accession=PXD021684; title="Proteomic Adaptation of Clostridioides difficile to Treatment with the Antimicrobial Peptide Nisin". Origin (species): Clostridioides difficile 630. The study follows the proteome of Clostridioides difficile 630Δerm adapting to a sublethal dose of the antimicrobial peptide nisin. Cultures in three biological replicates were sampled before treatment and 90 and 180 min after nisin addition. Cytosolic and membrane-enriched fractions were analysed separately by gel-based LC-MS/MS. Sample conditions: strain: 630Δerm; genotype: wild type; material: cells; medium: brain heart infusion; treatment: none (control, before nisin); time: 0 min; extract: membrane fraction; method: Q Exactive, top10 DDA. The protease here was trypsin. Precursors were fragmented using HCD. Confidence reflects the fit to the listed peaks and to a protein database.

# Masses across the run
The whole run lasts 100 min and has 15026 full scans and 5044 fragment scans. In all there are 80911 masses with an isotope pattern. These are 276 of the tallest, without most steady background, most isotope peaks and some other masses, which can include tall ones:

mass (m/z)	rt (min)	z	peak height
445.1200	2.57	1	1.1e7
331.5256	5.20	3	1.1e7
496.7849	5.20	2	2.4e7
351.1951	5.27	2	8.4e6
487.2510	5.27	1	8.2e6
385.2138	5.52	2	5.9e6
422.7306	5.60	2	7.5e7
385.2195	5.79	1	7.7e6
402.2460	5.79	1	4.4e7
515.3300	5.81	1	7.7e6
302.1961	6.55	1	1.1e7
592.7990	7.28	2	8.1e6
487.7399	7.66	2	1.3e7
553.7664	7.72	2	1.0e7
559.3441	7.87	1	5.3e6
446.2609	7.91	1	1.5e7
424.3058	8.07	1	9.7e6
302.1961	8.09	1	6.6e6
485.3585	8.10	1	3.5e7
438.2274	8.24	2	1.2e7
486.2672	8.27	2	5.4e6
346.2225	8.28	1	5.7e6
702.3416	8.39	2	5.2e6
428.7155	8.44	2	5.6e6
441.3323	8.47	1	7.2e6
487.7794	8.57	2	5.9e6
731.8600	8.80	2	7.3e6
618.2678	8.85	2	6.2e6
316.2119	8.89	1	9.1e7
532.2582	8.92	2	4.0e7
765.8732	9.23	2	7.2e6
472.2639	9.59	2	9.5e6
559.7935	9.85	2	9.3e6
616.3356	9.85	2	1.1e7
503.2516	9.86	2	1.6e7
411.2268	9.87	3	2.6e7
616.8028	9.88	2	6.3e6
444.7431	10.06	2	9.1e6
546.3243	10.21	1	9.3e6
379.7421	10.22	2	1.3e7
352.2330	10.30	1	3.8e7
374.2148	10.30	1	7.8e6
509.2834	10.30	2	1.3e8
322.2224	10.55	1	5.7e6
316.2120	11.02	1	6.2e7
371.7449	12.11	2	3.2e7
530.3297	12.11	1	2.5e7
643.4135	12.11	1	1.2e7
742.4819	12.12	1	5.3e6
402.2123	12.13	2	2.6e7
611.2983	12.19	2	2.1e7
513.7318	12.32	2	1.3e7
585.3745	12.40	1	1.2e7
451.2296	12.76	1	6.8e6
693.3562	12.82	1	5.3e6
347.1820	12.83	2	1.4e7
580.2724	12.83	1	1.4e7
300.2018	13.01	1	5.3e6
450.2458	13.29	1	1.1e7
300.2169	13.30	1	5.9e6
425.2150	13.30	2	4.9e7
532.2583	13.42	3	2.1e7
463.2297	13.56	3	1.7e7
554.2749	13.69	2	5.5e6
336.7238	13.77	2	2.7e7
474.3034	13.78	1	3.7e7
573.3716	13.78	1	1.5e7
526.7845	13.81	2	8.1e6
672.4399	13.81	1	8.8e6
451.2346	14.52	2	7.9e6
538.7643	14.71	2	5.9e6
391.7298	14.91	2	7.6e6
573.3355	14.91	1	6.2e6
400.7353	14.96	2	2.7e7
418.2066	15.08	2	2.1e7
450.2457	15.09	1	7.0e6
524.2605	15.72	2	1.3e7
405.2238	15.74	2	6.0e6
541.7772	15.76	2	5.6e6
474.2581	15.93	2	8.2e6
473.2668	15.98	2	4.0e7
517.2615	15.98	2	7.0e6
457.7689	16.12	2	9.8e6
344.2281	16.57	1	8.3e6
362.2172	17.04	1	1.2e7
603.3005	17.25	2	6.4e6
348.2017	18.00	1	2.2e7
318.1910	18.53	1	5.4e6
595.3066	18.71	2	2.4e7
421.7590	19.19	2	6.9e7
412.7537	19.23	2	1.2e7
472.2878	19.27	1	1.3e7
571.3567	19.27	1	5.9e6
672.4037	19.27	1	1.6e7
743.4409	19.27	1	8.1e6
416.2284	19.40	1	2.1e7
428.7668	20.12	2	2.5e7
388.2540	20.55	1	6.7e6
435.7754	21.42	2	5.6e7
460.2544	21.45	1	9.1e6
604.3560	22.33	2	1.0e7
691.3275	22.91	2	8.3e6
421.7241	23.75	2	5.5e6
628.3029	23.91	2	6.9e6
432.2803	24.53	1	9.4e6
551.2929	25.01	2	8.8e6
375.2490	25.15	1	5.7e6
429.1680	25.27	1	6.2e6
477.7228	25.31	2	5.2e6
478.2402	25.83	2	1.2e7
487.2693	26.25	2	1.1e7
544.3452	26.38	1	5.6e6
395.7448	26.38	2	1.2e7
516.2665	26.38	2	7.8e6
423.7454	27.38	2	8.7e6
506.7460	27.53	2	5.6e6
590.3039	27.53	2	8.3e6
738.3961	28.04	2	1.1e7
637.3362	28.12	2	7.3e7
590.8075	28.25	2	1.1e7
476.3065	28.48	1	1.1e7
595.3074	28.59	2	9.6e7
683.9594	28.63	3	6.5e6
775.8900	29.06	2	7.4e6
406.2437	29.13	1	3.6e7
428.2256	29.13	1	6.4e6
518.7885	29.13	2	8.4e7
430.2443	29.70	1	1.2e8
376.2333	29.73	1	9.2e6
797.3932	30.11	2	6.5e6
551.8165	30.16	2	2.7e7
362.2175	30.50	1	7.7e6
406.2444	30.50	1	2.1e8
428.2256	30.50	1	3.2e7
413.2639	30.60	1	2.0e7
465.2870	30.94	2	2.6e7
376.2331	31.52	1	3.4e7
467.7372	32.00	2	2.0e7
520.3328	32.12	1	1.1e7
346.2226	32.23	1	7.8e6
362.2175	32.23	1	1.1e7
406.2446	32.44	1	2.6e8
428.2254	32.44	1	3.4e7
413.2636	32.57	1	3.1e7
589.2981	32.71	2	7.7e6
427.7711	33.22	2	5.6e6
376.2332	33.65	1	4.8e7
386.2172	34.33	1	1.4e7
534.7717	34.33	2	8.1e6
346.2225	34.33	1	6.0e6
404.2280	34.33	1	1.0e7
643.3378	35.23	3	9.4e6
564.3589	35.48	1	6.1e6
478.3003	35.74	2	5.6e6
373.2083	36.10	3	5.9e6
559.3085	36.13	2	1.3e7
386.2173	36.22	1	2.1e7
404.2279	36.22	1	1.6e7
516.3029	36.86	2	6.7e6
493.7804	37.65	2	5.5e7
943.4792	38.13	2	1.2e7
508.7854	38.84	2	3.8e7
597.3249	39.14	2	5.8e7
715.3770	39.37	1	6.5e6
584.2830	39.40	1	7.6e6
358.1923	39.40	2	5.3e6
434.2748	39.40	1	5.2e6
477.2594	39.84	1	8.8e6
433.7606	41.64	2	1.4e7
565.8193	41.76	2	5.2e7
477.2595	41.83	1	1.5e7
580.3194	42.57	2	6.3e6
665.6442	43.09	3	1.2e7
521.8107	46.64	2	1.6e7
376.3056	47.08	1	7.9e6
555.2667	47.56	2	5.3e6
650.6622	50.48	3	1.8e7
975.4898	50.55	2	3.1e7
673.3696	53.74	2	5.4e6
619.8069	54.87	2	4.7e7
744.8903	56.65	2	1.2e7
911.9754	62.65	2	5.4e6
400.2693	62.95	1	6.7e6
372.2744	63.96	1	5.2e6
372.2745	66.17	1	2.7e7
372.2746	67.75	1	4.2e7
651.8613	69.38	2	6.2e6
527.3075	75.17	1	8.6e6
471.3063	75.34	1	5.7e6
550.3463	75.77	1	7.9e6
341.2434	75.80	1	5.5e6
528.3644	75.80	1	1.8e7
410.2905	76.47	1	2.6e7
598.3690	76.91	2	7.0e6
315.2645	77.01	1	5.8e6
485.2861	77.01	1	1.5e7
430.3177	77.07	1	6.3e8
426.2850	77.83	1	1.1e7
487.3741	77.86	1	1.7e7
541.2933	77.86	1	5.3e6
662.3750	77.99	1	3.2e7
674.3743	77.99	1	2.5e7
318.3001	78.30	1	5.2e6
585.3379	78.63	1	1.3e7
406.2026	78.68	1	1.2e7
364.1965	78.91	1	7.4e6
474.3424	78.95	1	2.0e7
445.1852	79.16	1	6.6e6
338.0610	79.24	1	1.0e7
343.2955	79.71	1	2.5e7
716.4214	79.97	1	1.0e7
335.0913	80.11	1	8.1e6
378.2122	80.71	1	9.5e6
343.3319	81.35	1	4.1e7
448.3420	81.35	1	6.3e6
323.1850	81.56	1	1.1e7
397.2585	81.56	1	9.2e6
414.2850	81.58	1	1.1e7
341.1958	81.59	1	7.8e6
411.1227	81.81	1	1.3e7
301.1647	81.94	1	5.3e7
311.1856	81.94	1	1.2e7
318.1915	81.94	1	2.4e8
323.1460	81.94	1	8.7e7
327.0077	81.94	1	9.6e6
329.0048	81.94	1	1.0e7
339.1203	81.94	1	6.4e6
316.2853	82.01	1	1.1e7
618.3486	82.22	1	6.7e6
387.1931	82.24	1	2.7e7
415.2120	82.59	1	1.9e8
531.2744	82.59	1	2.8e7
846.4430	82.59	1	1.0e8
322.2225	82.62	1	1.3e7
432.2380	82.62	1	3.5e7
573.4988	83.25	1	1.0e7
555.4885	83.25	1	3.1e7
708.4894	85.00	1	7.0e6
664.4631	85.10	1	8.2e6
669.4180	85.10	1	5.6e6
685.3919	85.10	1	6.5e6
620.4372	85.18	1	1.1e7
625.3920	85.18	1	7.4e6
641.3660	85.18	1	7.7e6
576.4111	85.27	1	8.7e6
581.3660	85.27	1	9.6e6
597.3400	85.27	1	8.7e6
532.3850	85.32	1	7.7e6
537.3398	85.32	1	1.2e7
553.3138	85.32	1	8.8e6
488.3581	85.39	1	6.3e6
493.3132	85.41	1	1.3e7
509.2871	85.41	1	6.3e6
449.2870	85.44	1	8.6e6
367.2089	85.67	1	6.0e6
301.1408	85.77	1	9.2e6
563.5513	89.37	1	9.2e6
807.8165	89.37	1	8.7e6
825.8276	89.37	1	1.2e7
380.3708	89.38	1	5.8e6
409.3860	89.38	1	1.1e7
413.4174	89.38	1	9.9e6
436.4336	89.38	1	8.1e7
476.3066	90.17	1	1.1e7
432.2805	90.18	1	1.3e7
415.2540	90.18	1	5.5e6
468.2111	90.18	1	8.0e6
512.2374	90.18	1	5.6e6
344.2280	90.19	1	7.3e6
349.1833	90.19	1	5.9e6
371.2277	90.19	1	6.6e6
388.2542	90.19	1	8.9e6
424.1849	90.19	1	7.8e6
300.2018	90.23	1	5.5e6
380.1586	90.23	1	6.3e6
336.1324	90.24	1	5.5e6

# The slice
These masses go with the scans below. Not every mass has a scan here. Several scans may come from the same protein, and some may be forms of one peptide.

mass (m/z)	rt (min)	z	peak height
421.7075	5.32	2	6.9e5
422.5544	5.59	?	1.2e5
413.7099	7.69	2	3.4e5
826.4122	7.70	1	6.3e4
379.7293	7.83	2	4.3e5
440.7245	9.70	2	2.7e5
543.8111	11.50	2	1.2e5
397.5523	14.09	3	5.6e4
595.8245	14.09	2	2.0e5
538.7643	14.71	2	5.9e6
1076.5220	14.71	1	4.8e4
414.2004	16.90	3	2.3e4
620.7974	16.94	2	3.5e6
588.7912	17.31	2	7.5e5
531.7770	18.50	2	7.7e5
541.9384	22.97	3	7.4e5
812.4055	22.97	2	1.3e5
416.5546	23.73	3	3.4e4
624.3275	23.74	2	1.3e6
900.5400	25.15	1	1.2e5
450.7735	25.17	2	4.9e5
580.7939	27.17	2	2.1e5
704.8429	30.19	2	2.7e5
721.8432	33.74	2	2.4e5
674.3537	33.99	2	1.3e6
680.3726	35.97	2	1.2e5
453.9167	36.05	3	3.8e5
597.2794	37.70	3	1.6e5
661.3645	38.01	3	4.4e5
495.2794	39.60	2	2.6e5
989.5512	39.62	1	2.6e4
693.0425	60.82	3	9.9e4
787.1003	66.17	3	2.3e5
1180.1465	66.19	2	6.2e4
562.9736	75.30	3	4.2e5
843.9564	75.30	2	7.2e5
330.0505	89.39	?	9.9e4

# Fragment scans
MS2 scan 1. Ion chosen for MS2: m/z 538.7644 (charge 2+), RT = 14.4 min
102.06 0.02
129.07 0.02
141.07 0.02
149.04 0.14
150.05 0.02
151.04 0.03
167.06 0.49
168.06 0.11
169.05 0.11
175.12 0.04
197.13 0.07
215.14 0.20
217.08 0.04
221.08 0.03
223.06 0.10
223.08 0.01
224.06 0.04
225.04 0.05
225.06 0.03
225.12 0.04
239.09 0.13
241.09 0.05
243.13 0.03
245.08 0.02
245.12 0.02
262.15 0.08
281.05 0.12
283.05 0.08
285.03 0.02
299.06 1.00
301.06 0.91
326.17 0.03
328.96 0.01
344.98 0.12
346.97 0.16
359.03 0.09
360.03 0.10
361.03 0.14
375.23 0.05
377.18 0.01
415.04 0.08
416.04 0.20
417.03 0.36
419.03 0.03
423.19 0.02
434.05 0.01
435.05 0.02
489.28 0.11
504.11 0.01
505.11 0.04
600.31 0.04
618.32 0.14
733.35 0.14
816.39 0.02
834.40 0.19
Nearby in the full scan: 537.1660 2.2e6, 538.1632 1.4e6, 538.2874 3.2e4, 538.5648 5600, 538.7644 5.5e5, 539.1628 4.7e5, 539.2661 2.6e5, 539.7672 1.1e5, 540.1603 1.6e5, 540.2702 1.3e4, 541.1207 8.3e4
Peak annotations:
a1	102.06
y1	175.12
a2	215.14
b2-18	225.12
b2	243.13
y2-17	245.12
y2	262.15
b3-18	326.17
y3	375.23
y4	489.28
y5-18	600.31
y5	618.32
y6	733.35
y7-18	816.39
y7	834.40
Proposed sequence: ELTDENISR
Certainty: firm
Source protein: ATP-dependent zinc metalloprotease FtsH (ftsH2, Q181G0)

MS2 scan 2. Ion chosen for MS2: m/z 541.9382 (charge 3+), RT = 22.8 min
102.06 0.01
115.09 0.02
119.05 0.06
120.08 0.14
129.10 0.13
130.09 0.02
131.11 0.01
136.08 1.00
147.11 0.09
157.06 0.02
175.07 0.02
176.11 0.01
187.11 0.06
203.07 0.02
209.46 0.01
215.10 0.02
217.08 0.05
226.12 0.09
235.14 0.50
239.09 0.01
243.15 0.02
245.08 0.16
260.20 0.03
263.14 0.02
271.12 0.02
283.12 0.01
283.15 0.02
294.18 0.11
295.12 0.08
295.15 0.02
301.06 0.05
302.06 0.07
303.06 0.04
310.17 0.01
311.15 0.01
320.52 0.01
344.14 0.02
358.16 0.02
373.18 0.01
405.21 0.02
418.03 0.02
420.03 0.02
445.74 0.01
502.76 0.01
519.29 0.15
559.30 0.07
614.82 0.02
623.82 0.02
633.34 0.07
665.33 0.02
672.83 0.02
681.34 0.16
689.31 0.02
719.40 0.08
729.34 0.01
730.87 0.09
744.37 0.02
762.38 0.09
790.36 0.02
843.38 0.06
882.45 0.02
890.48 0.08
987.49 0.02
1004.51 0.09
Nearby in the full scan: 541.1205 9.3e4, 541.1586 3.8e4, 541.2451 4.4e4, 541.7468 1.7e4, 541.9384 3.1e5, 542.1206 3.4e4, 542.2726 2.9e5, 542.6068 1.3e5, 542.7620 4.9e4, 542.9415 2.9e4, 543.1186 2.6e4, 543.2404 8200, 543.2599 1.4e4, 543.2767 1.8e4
Peak annotations:
imm E	102.06
imm F	120.08
y1-18	129.10
y1-17	130.09
imm Y	136.08
y1	147.11
VD-28 internal	187.11
VD internal	215.10
DE-28 internal	217.08
PQ internal	226.12
a2	235.14
NK internal	243.15
DE internal	245.08
b2	263.14
y2	294.18
VDE internal	344.14
PQF internal	373.18
y3-17	405.21
y7^2	445.74
y8^2	502.76
y4	519.29
y9^2	559.30
y10-18^2	614.82
y10^2	623.82
y5	633.34
y11-17^2	672.83
y11^2	681.34
y12^2	730.87
y6-18	744.37
y6	762.38
y8-17	987.49
y8	1004.51
Proposed sequence: YVDELNKENPQFK
Certainty: firm
Source protein: Multidrug efflux pump (CD630_24070, Q181Y9)

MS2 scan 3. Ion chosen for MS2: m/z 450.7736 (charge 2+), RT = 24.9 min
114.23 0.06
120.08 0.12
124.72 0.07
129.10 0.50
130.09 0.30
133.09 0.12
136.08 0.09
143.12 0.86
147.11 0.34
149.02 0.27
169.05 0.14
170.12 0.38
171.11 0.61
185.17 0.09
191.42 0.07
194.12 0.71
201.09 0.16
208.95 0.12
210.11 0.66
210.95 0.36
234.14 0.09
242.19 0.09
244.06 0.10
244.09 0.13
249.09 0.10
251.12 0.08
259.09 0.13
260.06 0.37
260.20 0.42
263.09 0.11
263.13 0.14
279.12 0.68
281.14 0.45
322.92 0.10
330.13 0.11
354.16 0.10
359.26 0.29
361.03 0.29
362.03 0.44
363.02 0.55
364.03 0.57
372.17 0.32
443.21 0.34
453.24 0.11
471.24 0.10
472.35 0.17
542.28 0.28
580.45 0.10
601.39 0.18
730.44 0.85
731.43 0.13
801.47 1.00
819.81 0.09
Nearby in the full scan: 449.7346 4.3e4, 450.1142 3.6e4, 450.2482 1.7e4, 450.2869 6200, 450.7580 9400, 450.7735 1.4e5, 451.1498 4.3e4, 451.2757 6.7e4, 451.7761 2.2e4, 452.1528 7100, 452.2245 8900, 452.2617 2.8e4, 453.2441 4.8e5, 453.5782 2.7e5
Peak annotations:
y1-18	129.10
y1-17	130.09
a2	143.12
y1	147.11
b2	171.11
y2-18	242.19
y2	260.20
EEL-18 internal	354.16
y3	359.26
EEL internal	372.17
AEEL internal	443.21
EELV internal	471.24
y4	472.35
b5	542.28
y5	601.39
y6	730.44
y7	801.47
Proposed sequence: VAEELVLK
Certainty: firm
Source protein: ATP-dependent zinc metalloprotease FtsH (ftsH2, Q181G0)

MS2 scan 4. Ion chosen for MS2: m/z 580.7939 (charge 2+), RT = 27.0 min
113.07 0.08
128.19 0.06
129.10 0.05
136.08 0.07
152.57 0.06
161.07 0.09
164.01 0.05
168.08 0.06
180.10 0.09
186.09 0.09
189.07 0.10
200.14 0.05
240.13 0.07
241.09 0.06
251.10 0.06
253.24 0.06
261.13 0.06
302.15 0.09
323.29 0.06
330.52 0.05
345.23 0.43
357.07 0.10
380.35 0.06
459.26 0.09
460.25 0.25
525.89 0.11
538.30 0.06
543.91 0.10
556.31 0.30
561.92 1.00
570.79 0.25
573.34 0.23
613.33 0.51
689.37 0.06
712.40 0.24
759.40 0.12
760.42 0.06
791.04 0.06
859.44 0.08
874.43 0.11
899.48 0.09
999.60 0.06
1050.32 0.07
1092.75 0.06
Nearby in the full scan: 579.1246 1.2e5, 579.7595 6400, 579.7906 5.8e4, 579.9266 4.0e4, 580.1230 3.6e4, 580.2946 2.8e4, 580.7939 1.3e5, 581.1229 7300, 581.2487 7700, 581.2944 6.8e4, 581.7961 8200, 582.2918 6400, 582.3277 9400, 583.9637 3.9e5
Peak annotations:
y1-18	129.10
a2	161.07
b2	189.07
b3	302.15
y5	459.26
y6-18	538.30
y6	556.31
y7	613.33
y8	712.40
y9	859.44
Proposed sequence: GMLM[Oxidation]VGPPGTGK
Certainty: firm
Source protein: ATP-dependent zinc metalloprotease FtsH (ftsH2, Q181G0)

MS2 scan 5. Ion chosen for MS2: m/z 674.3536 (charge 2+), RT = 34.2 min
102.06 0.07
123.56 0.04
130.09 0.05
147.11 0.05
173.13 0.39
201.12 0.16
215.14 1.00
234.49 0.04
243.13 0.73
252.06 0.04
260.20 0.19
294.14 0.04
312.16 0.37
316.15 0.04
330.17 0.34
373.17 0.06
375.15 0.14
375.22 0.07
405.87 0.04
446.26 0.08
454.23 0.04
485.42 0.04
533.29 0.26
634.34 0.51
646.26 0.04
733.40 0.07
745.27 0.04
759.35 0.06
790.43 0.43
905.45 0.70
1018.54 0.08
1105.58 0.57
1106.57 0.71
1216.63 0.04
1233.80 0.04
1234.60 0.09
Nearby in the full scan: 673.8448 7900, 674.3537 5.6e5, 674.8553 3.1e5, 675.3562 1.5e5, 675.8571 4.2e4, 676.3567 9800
Peak annotations:
imm E	102.06
y1-17	130.09
y1	147.11
SI-28 internal	173.13
SI internal	201.12
a2	215.14
b2	243.13
y2	260.20
b3-18	312.16
SID internal	316.15
b3	330.17
SIDG internal	373.17
TSAD internal	375.15
y3	375.22
y4	446.26
y5	533.29
y6	634.34
y7	733.40
y8	790.43
y9	905.45
y10	1018.54
y11	1105.58
y12	1234.60
Proposed sequence: IESIDGVTSADLK
Certainty: firm
Source protein: Multidrug efflux pump (CD630_24070, Q181Y9)

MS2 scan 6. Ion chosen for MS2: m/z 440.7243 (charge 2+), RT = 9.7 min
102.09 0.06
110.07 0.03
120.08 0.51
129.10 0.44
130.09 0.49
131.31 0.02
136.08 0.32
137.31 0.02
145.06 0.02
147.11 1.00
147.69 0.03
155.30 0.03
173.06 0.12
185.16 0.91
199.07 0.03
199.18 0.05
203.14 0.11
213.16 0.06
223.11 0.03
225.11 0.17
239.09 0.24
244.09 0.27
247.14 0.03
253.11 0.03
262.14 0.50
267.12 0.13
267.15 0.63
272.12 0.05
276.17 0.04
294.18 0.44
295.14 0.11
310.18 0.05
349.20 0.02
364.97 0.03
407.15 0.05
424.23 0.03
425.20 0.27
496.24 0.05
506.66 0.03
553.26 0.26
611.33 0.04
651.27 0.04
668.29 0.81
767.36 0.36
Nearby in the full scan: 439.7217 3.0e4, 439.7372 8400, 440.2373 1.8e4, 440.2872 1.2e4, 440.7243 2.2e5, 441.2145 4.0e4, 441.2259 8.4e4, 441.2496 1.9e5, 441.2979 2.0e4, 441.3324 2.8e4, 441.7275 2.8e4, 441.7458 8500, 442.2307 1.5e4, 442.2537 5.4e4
Peak annotations:
y1-18	129.10
y1-17	130.09
imm Y	136.08
DG-28 internal	145.06
y1	147.11
DG internal	173.06
a2	185.16
b2	213.16
DGA internal	244.09
y2	262.14
VDG internal	272.12
b3-18	310.18
DGAY internal	407.15
y3	425.20
y4	496.24
y5	553.26
y6-17	651.27
y6	668.29
y7	767.36
Proposed sequence: IVDGAYDK
Certainty: firm
Source protein: ATP-dependent zinc metalloprotease FtsH (ftsH2, Q181G0)

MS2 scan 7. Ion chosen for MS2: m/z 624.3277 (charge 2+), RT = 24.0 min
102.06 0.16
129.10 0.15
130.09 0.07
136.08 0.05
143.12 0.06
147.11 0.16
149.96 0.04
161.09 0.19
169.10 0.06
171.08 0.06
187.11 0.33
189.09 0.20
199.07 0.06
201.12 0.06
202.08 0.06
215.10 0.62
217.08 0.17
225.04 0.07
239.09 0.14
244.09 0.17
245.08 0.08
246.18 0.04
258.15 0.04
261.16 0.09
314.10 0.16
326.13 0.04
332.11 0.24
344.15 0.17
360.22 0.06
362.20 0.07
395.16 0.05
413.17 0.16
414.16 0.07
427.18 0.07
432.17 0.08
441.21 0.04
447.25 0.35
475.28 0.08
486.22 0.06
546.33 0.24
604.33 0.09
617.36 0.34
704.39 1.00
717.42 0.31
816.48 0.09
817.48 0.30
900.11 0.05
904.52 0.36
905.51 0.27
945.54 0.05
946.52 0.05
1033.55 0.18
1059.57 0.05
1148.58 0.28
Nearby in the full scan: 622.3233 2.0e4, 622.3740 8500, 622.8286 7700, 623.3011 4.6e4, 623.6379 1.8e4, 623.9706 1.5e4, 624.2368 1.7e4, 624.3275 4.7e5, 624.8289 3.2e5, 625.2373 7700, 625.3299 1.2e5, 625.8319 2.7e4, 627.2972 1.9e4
Peak annotations:
imm E	102.06
y1-18	129.10
y1-17	130.09
y1	147.11
a2	187.11
ES-28 internal	189.09
ES-18 internal	199.07
SL internal	201.12
SN internal	202.08
b2	215.10
ES internal	217.08
DE internal	245.08
y2	246.18
SAV internal	258.15
DES-18 internal	314.10
b3-18	326.13
DES internal	332.11
b3	344.15
y3	360.22
b4-18	413.17
y4	447.25
y5	546.33
y6	617.36
y7	704.39
y8	817.48
y9	904.52
y10	1033.55
y11	1148.58
Proposed sequence: VDESLSAVSNVK
Certainty: firm
Source protein: Multidrug efflux pump (CD630_24070, Q181Y9)

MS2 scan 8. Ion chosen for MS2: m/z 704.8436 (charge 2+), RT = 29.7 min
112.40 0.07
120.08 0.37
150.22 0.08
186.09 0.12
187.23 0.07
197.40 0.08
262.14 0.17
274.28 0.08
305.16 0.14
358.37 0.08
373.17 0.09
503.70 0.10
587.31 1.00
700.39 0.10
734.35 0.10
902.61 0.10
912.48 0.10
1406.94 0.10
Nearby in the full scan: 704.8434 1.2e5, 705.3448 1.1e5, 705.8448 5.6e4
Peak annotations:
imm F	120.08
b3	186.09
y2	262.14
y3-18	373.17
y5	587.31
y6	700.39
Proposed sequence: AGGFTM[Oxidation]QLPVEDK
Certainty: good
Source protein: ATP-dependent zinc metalloprotease FtsH (ftsH2, Q181G0)

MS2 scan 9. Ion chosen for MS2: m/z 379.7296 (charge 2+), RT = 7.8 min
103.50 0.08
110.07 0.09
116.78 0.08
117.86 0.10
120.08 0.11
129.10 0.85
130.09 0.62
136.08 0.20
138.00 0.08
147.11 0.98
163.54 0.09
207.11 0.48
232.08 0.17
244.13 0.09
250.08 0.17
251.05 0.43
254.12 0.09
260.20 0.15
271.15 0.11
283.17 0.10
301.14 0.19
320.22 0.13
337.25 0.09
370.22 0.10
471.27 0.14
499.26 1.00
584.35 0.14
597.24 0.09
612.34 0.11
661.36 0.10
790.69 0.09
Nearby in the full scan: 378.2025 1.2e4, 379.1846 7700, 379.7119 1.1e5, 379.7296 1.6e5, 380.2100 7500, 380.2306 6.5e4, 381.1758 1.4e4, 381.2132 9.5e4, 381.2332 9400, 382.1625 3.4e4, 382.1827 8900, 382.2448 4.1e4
Peak annotations: no ion series assigned
Proposed sequence: no confident match

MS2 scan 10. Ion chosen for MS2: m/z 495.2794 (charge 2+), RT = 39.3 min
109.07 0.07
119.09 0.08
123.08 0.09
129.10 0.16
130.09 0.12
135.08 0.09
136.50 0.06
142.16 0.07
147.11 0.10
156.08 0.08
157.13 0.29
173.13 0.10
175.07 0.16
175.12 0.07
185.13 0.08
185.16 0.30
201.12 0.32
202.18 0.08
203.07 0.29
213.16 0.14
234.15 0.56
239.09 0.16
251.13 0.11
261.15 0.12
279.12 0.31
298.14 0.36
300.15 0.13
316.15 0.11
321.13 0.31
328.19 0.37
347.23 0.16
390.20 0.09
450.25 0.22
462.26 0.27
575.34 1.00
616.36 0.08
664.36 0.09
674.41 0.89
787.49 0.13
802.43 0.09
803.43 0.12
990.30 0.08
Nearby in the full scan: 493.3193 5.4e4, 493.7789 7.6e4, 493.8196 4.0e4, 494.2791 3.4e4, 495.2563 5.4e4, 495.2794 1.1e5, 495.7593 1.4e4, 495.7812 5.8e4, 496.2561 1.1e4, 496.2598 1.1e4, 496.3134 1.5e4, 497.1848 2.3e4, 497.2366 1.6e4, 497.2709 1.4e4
Peak annotations:
y1-18	129.10
y1-17	130.09
y1	147.11
SL-28 internal	173.13
a2	175.07
LV-28 internal	185.16
SL internal	201.12
b2	203.07
LV internal	213.16
y2	234.15
b3-18	298.14
b3	316.15
VID internal	328.19
y3	347.23
y4	462.26
y5	575.34
y6	674.41
y7	787.49
Proposed sequence: DSLVIDISK
Certainty: firm
Source protein: Multidrug efflux pump (CD630_24070, Q181Y9)

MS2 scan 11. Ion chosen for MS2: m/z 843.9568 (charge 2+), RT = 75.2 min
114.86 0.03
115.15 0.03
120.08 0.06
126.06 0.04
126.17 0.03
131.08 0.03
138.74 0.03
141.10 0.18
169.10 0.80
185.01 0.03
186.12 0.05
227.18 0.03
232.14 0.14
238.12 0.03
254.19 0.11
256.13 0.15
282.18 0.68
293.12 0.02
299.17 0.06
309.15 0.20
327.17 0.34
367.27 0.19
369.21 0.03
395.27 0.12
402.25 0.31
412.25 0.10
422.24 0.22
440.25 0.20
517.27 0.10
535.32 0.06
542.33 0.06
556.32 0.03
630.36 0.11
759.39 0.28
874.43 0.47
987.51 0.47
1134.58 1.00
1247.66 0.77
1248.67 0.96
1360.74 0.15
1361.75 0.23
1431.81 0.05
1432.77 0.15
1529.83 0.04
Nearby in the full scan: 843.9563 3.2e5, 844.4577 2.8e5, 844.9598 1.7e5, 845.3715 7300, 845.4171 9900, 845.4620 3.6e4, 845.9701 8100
Peak annotations:
imm F	120.08
a2	131.08
AP-28 internal	141.10
AP internal	169.10
II internal	227.18
y2	232.14
b3-18	238.12
b3	256.13
PAI internal	282.18
a4	299.17
b4-18	309.15
b4	327.17
PAII internal	395.27
y4	402.25
a5	412.25
b5-18	422.24
b5	440.25
y5	517.27
b6-18	535.32
PAIIF internal	542.33
y6	630.36
y7	759.39
y8	874.43
y9	987.51
y10	1134.58
y11	1247.66
y11 isotope	1248.67
y12	1360.74
y12 isotope	1361.75
Proposed sequence: SAPAIIFIDEIDAVGR
Certainty: firm
Source protein: ATP-dependent zinc metalloprotease FtsH (ftsH2, Q181G0)

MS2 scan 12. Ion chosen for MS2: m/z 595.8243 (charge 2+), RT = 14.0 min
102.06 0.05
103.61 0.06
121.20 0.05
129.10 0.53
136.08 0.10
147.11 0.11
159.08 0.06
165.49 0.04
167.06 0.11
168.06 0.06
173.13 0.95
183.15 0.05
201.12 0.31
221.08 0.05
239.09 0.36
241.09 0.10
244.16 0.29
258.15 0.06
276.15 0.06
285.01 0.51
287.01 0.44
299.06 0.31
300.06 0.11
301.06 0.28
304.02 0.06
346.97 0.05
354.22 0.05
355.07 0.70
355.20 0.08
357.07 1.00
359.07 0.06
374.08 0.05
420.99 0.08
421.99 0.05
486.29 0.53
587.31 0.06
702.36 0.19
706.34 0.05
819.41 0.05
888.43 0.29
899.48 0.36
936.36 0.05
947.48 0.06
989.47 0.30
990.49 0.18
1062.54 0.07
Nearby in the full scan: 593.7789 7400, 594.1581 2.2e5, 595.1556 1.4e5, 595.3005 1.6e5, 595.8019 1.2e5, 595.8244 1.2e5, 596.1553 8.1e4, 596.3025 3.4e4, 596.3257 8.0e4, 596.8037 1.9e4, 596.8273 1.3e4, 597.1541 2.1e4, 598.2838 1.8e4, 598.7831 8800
Peak annotations:
imm E	102.06
y1-18	129.10
imm Y	136.08
y1	147.11
y2	244.16
y3-17	355.20
precursor-17^2	587.31
b6	706.34
b7	819.41
y8	899.48
b8	947.48
y9	1062.54
Proposed sequence: KYAEDVIQPK
Certainty: good
Source protein: Multidrug efflux pump (CD630_24070, Q181Y9)

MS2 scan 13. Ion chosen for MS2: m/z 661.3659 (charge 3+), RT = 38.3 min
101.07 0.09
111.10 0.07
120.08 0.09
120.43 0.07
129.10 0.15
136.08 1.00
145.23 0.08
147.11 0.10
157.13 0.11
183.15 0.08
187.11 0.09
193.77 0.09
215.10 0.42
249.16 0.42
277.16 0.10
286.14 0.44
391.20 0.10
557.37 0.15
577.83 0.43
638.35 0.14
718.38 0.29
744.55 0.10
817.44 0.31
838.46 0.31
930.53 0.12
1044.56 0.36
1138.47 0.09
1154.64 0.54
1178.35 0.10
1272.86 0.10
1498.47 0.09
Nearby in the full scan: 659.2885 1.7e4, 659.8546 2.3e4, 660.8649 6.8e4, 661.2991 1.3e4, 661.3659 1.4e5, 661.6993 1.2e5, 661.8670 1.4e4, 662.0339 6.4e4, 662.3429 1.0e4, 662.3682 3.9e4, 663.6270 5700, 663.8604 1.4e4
Peak annotations:
imm Q	101.07
y1-18	129.10
y1	147.11
a2	187.11
b2	215.10
b3	286.14
y5	557.37
y11^2	577.83
y11	1154.64
Proposed sequence: VDALQTSLPDDAAKPTVLK
Certainty: good
Source protein: Multidrug efflux pump (CD630_24070, Q181Y9)
Likely co-fragmented peptide: LYNLVNTQLDK (2+, m/z 660.86): b2 277.16, b3 391.20, y6 718.38, y7 817.44, y8 930.53, y9 1044.56

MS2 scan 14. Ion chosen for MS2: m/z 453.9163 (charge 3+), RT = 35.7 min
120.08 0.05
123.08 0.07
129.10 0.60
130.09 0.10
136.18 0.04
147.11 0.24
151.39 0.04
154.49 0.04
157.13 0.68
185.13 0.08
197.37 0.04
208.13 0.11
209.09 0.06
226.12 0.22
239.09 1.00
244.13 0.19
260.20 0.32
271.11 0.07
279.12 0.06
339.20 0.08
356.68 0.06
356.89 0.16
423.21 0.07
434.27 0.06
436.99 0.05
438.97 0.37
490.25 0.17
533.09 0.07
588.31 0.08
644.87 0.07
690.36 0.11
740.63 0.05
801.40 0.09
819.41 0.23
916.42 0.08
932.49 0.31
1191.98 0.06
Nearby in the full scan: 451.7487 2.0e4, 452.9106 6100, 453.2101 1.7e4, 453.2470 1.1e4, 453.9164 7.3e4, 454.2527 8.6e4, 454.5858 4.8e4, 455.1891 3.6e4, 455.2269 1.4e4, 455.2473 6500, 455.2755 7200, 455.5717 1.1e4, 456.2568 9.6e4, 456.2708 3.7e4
Peak annotations:
y1-18	129.10
y1-17	130.09
y1	147.11
a2	157.13
b2	185.13
y2	260.20
y4	490.25
y10^2	588.31
y6	690.36
y7-18	801.40
y7	819.41
y8	932.49
Proposed sequence: AIDKLESLDDIK
Certainty: firm
Source protein: Multidrug efflux pump (CD630_24070, Q181Y9)

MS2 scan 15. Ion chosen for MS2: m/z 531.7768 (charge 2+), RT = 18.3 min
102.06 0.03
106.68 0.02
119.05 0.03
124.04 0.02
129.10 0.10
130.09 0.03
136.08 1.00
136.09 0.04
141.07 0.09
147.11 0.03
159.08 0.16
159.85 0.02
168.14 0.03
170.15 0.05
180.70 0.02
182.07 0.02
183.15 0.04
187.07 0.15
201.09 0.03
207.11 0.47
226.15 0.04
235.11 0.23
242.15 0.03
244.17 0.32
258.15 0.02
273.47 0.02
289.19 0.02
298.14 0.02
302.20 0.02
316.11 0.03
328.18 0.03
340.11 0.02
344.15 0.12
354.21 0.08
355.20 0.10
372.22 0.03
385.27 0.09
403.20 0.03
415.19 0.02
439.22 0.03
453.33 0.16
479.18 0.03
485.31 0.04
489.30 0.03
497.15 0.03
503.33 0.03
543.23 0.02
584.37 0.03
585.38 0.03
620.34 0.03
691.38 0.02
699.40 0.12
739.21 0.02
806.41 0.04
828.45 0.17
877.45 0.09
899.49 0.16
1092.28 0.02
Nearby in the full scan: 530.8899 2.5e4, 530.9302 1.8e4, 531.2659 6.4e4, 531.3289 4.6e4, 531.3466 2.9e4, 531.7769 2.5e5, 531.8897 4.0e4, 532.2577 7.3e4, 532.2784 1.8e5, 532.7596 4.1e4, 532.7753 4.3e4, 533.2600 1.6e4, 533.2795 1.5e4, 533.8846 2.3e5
Against scan 12, the neutral mass is about 128.10 Da lighter. Recurring here: scan 12's y1, y2 and y8.
Peak annotations:
imm E	102.06
y1-18	129.10
y1-17	130.09
imm Y	136.08
y1	147.11
AE internal	201.09
a2	207.11
y2-18	226.15
b2	235.11
IQ internal	242.15
y2	244.17
AED internal	316.11
DVI internal	328.18
EDV internal	344.15
y3-18	354.21
y3-17	355.20
y3	372.22
b4	479.18
y4	485.31
y5	584.37
y6	699.40
y7	828.45
y8	899.49
Proposed sequence: YAEDVIQPK
Certainty: firm
Source protein: Multidrug efflux pump (CD630_24070, Q181Y9)

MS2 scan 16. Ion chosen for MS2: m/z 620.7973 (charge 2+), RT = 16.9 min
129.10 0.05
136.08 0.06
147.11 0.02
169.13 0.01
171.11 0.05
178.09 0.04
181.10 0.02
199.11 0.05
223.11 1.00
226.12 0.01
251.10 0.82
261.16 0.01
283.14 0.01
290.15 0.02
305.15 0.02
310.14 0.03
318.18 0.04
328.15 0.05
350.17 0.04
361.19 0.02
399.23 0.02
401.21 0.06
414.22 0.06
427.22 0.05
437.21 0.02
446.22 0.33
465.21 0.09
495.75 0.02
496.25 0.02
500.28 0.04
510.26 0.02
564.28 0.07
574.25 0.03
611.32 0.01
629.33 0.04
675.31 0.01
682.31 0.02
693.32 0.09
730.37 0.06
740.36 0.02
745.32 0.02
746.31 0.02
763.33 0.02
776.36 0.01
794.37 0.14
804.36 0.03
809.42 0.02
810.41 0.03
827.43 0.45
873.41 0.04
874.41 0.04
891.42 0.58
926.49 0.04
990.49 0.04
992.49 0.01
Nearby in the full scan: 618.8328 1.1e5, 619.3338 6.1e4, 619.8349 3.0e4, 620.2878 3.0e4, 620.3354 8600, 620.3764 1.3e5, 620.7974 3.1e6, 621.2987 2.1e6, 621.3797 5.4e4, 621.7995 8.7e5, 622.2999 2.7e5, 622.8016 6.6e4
Peak annotations:
y1-18	129.10
imm Y	136.08
y1	147.11
PT-28 internal	171.11
PT-18 internal	181.10
PT internal	199.11
a2	223.11
b2	251.10
y2	261.16
PTE-18 internal	310.14
y3	318.18
PTE internal	328.15
b3	350.17
y4-64	401.21
y8-64^2	414.22
VPTE internal	427.22
y8-18^2	437.21
y8^2	446.22
y4	465.21
y9^2	495.75
y9^2 isotope	496.25
y5-64	500.28
y5	564.28
PTEVM[Oxidation] internal	574.25
y6-64	629.33
y6-18	675.31
y6	693.32
y7-64	730.37
y7-18	776.36
y7	794.37
y8-64	827.43
y8-18	873.41
y8-18 isotope	874.41
y8	891.42
y9-64	926.49
y9	990.49
Proposed sequence: SYVPTEVM[Oxidation]GNK
Certainty: firm
Source protein: ATP-dependent zinc metalloprotease FtsH (ftsH2, Q181G0)

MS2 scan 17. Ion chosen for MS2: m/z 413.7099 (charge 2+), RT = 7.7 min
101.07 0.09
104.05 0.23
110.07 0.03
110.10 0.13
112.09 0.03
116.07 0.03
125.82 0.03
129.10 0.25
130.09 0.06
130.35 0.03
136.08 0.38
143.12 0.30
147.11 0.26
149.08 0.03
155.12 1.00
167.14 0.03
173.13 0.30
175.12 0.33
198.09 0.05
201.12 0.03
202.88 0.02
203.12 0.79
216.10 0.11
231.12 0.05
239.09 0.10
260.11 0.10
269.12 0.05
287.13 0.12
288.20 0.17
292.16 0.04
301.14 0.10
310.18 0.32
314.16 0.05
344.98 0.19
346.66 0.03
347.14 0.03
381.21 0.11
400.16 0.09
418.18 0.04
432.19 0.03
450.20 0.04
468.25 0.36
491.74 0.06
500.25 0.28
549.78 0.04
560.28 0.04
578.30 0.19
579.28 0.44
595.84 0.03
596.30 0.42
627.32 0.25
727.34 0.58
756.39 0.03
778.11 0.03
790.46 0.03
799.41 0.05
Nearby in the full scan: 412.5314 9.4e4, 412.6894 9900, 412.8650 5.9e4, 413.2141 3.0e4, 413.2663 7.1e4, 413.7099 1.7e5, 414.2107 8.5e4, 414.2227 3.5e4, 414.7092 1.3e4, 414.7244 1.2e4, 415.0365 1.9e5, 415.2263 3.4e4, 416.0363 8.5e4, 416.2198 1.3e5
Peak annotations:
imm Q	101.07
imm M	104.05
y1-18	129.10
y1-17	130.09
imm Y	136.08
y1	147.11
QS-18 internal	198.09
a2	203.12
QS internal	216.10
b2	231.12
MQ internal	260.11
QSA-18 internal	269.12
QSA internal	287.13
y2-18	292.16
y2	310.18
y3	381.21
MQSA internal	418.18
QSAY internal	450.20
y4	468.25
y5-18	578.30
y5-17	579.28
y5	596.30
y6	727.34
Proposed sequence: VMQSAYK
Certainty: firm
Source protein: Multidrug efflux pump (CD630_24070, Q181Y9)

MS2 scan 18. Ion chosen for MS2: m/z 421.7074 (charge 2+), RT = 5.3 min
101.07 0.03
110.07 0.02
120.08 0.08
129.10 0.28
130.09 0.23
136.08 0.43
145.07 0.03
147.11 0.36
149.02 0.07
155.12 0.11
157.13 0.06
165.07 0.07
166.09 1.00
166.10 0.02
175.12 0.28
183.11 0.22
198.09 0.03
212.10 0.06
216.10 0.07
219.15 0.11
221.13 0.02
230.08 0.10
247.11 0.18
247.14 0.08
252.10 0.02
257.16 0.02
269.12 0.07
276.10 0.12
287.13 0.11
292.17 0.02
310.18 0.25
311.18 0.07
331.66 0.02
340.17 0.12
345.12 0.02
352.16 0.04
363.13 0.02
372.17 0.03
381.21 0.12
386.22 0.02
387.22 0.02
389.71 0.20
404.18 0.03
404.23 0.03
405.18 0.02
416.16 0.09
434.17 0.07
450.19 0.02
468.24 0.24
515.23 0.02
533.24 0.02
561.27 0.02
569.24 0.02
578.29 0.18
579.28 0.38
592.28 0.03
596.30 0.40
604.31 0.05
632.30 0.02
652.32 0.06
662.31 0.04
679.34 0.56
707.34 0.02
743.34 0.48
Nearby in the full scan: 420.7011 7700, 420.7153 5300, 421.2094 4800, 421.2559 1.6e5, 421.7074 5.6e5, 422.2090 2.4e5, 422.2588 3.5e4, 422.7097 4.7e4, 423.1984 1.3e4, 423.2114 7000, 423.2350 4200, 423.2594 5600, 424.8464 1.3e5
Relative to scan 17, this peptide measures about 16.00 Da heavier. Shared peaks include that scan's y1, y2, y3, y4 and y5. Shifted by that mass: that scan's b2 to 247.11, y6 to 743.34.
Peak annotations:
imm Q	101.07
y1-18	129.10
y1-17	130.09
imm Y	136.08
y1	147.11
b2-64	183.11
QS-18 internal	198.09
QS internal	216.10
b2	247.11
QSA-18 internal	269.12
M[Oxidation]Q internal	276.10
QSA internal	287.13
y2-18	292.17
y2	310.18
y6-64^2	340.17
M[Oxidation]QS-18 internal	345.12
M[Oxidation]QS internal	363.13
y6^2	372.17
y3	381.21
precursor-64^2	389.71
M[Oxidation]QSA internal	434.17
y4	468.24
b5-18	515.23
b5	533.24
y5-18	578.29
y5-17	579.28
y5	596.30
b6-64	632.30
y6-64	679.34
y6	743.34
Proposed sequence: VM[Oxidation]QSAYK
Certainty: firm
Source protein: Multidrug efflux pump (CD630_24070, Q181Y9)

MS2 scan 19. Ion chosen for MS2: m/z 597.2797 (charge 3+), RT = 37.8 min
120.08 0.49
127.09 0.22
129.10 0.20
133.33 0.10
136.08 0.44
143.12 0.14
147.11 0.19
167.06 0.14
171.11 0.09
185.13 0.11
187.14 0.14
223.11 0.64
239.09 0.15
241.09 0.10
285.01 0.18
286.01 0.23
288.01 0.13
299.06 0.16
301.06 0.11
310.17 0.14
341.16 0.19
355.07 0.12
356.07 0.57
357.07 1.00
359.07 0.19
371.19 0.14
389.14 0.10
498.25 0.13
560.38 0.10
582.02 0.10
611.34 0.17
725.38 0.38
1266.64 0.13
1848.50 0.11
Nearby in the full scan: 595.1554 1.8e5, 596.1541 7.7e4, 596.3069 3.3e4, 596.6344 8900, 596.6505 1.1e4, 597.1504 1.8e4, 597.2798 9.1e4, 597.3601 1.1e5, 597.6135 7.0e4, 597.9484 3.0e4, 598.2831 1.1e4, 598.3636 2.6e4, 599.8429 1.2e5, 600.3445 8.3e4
Peak annotations: no ion series assigned
Proposed sequence: unidentified

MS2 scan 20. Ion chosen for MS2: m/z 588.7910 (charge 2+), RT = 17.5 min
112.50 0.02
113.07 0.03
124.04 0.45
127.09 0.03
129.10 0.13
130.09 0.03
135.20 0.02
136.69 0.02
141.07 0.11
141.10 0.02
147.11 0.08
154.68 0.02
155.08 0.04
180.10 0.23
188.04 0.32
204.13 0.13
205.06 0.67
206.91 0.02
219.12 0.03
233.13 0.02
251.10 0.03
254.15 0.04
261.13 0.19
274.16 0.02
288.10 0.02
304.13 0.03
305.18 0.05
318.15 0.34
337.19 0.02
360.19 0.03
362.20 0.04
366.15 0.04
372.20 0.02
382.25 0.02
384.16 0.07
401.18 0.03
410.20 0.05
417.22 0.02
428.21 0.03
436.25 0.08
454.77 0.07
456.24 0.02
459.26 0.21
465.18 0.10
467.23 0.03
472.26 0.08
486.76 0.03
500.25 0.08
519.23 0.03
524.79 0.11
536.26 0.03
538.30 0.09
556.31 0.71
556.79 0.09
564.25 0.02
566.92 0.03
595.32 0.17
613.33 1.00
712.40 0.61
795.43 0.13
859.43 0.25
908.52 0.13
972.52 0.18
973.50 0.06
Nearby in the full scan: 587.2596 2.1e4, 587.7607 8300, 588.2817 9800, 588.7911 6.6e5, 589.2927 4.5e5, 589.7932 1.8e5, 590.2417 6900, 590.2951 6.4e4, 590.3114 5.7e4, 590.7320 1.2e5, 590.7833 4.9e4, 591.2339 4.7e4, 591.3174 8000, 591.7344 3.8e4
Compared with scan 4, the neutral mass is about 15.99 Da heavier. Shared peaks include scan 4's y5, y6, y7, y8 and y9. Shifted by that mass: scan 4's b2 to 205.06, b3 to 318.15.
Peak annotations:
GP-28 internal	127.09
y1-18	129.10
y1-17	130.09
b2-64	141.07
y1	147.11
GP internal	155.08
y2	204.13
b2	205.06
M[Oxidation]L-28 internal	233.13
b3-64	254.15
M[Oxidation]L internal	261.13
M[Oxidation]VG internal	304.13
y3	305.18
b3	318.15
LM[Oxidation]V internal	360.19
y4	362.20
b4-64	401.18
PPGTG internal	410.20
LM[Oxidation]VG internal	417.22
y10-64^2	454.77
y5	459.26
b4	465.18
y10^2	486.76
b5-64	500.25
a5	536.26
y6-18	538.30
y6	556.31
precursor-64^2	556.79
b5	564.25
y7-18	595.32
y7	613.33
y8	712.40
y9-64	795.43
y9	859.43
y10-64	908.52
y10	972.52
Proposed sequence: GM[Oxidation]LM[Oxidation]VGPPGTGK
Certainty: firm
Source protein: ATP-dependent zinc metalloprotease FtsH (ftsH2, Q181G0)

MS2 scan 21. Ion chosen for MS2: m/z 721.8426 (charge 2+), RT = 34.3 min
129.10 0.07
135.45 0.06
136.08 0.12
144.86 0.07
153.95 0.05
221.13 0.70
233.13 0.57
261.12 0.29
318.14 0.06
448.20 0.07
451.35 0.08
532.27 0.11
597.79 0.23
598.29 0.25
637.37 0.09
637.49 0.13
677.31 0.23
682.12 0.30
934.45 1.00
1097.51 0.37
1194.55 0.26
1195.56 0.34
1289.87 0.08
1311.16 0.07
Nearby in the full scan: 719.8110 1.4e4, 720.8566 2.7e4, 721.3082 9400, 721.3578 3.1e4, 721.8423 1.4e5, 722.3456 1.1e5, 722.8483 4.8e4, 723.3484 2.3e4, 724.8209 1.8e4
Peak annotations:
y1-18	129.10
imm Y	136.08
a2	221.13
PY-28 internal	233.13
PY internal	261.12
PYG internal	318.14
y4	448.20
y11^2	597.79
y11^2 isotope	598.29
y6	677.31
y9	934.45
y10	1097.51
y11	1194.55
y11 isotope	1195.56
Proposed sequence: TFPYGSITQGEDK
Certainty: good
Source protein: Multidrug efflux pump (CD630_24070, Q181Y9)

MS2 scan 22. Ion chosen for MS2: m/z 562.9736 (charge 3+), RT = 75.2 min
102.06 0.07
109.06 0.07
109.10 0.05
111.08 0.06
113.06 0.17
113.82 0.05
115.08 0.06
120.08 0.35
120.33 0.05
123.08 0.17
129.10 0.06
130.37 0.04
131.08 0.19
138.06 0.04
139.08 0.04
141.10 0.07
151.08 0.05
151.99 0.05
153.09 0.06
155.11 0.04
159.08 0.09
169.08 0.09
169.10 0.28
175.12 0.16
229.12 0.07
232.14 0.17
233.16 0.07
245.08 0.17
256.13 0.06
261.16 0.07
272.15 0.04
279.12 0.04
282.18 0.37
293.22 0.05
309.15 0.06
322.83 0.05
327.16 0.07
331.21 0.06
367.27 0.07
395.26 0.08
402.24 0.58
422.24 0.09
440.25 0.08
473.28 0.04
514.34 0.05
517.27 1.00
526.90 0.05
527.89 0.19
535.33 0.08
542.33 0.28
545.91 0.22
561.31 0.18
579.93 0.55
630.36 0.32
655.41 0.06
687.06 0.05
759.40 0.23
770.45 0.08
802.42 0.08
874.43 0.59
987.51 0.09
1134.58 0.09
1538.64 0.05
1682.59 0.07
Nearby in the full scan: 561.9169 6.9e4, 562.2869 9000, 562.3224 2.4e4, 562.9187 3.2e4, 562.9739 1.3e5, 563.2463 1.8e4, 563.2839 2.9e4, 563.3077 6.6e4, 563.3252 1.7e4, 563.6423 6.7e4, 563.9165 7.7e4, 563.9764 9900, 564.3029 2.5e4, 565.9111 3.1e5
Same neutral mass as scan 11, at another charge and at about the same time. Recurring here: that scan's y2, y4, y5, y6, y7, y8, y9 and y10.
Peak annotations:
imm E	102.06
imm F	120.08
a2	131.08
AP-28 internal	141.10
b2	159.08
AP internal	169.10
y1	175.12
ID internal	229.12
y2	232.14
IF-28 internal	233.16
DE internal	245.08
b3	256.13
IF internal	261.16
PAI internal	282.18
b4-18	309.15
b4	327.16
y3	331.21
PAII internal	395.26
y4	402.24
b5-18	422.24
b5	440.25
y5	517.27
b6-18	535.33
PAIIF internal	542.33
y6	630.36
PAIIFI internal	655.41
y7	759.40
y8	874.43
y9	987.51
y10	1134.58
Proposed sequence: SAPAIIFIDEIDAVGR
Certainty: firm
Source protein: ATP-dependent zinc metalloprotease FtsH (ftsH2, Q181G0)

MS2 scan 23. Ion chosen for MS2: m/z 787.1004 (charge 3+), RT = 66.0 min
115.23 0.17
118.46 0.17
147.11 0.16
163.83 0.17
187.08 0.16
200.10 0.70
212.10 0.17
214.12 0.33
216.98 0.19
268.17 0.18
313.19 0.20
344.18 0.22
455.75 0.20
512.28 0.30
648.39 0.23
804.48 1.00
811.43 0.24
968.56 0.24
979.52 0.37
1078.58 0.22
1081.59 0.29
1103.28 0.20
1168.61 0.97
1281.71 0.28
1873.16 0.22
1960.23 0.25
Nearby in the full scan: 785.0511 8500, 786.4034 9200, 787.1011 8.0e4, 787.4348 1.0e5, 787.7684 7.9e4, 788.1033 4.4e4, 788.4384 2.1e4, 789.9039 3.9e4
Peak annotations:
y1	147.11
b2	200.10
VN internal	214.12
PAV internal	268.17
VNV internal	313.19
b5	512.28
y6	648.39
y8	804.48
b8	811.43
b10	979.52
b11	1078.58
y10	1081.59
y11	1168.61
y12	1281.71
Proposed sequence: AQVNVIADPAVLSNYGVSLSTIK
Certainty: good
Source protein: Multidrug efflux pump (CD630_24070, Q181Y9)

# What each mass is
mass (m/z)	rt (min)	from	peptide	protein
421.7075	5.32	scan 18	VM[Oxidation]QSAYK	Multidrug efflux pump (Q181Y9)
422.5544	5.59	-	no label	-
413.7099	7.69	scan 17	VMQSAYK	Multidrug efflux pump (Q181Y9)
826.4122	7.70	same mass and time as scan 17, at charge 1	VMQSAYK	Multidrug efflux pump (Q181Y9)
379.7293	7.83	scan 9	no label	-
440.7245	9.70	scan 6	IVDGAYDK	ftsH2
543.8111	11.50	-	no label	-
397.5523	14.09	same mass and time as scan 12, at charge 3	KYAEDVIQPK	Multidrug efflux pump (Q181Y9)
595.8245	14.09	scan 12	KYAEDVIQPK	Multidrug efflux pump (Q181Y9)
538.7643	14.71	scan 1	ELTDENISR	ftsH2
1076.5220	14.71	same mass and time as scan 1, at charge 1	ELTDENISR	ftsH2
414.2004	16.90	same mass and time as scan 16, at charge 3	SYVPTEVM[Oxidation]GNK	ftsH2
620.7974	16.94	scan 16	SYVPTEVM[Oxidation]GNK	ftsH2
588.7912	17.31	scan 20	GM[Oxidation]LM[Oxidation]VGPPGTGK	ftsH2
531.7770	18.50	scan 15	YAEDVIQPK	Multidrug efflux pump (Q181Y9)
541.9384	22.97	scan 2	YVDELNKENPQFK	Multidrug efflux pump (Q181Y9)
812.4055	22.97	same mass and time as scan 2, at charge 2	YVDELNKENPQFK	Multidrug efflux pump (Q181Y9)
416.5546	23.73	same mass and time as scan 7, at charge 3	VDESLSAVSNVK	Multidrug efflux pump (Q181Y9)
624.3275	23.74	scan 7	VDESLSAVSNVK	Multidrug efflux pump (Q181Y9)
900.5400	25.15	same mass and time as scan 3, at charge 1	VAEELVLK	ftsH2
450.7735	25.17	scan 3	VAEELVLK	ftsH2
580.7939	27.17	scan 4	GMLM[Oxidation]VGPPGTGK	ftsH2
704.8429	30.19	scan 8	AGGFTM[Oxidation]QLPVEDK	ftsH2
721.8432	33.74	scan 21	TFPYGSITQGEDK	Multidrug efflux pump (Q181Y9)
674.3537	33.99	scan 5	IESIDGVTSADLK	Multidrug efflux pump (Q181Y9)
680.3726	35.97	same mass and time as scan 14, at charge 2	AIDKLESLDDIK	Multidrug efflux pump (Q181Y9)
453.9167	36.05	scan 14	AIDKLESLDDIK	Multidrug efflux pump (Q181Y9)
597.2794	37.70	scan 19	no label	-
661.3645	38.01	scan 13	VDALQTSLPDDAAKPTVLK	Multidrug efflux pump (Q181Y9)
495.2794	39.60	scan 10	DSLVIDISK	Multidrug efflux pump (Q181Y9)
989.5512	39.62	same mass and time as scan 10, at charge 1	DSLVIDISK	Multidrug efflux pump (Q181Y9)
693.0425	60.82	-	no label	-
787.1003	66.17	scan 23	AQVNVIADPAVLSNYGVSLSTIK	Multidrug efflux pump (Q181Y9)
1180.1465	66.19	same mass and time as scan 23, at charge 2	AQVNVIADPAVLSNYGVSLSTIK	Multidrug efflux pump (Q181Y9)
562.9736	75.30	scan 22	SAPAIIFIDEIDAVGR	ftsH2
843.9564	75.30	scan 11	SAPAIIFIDEIDAVGR	ftsH2
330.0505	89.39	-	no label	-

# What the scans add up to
- Scans 1, 3, 4, 6, 8, 11, 16, 20 and 22: 7 peptides of ATP-dependent zinc metalloprotease FtsH (ftsH2, Q181G0). These scans cover residues 51-59, 81-91, 206-217, 262-277, 461-473, 493-500 and 568-575 of its 664 residues.
- Scans 2, 5, 7, 10, 12, 13, 14, 15, 17, 18, 21 and 23: 11 peptides of Multidrug efflux pump (CD630_24070, Q181Y9). These scans cover residues 67-78, 112-130, 156-178, 183-205, 214-226, 231-242, 279-287 and 296-315 of its 1044 residues.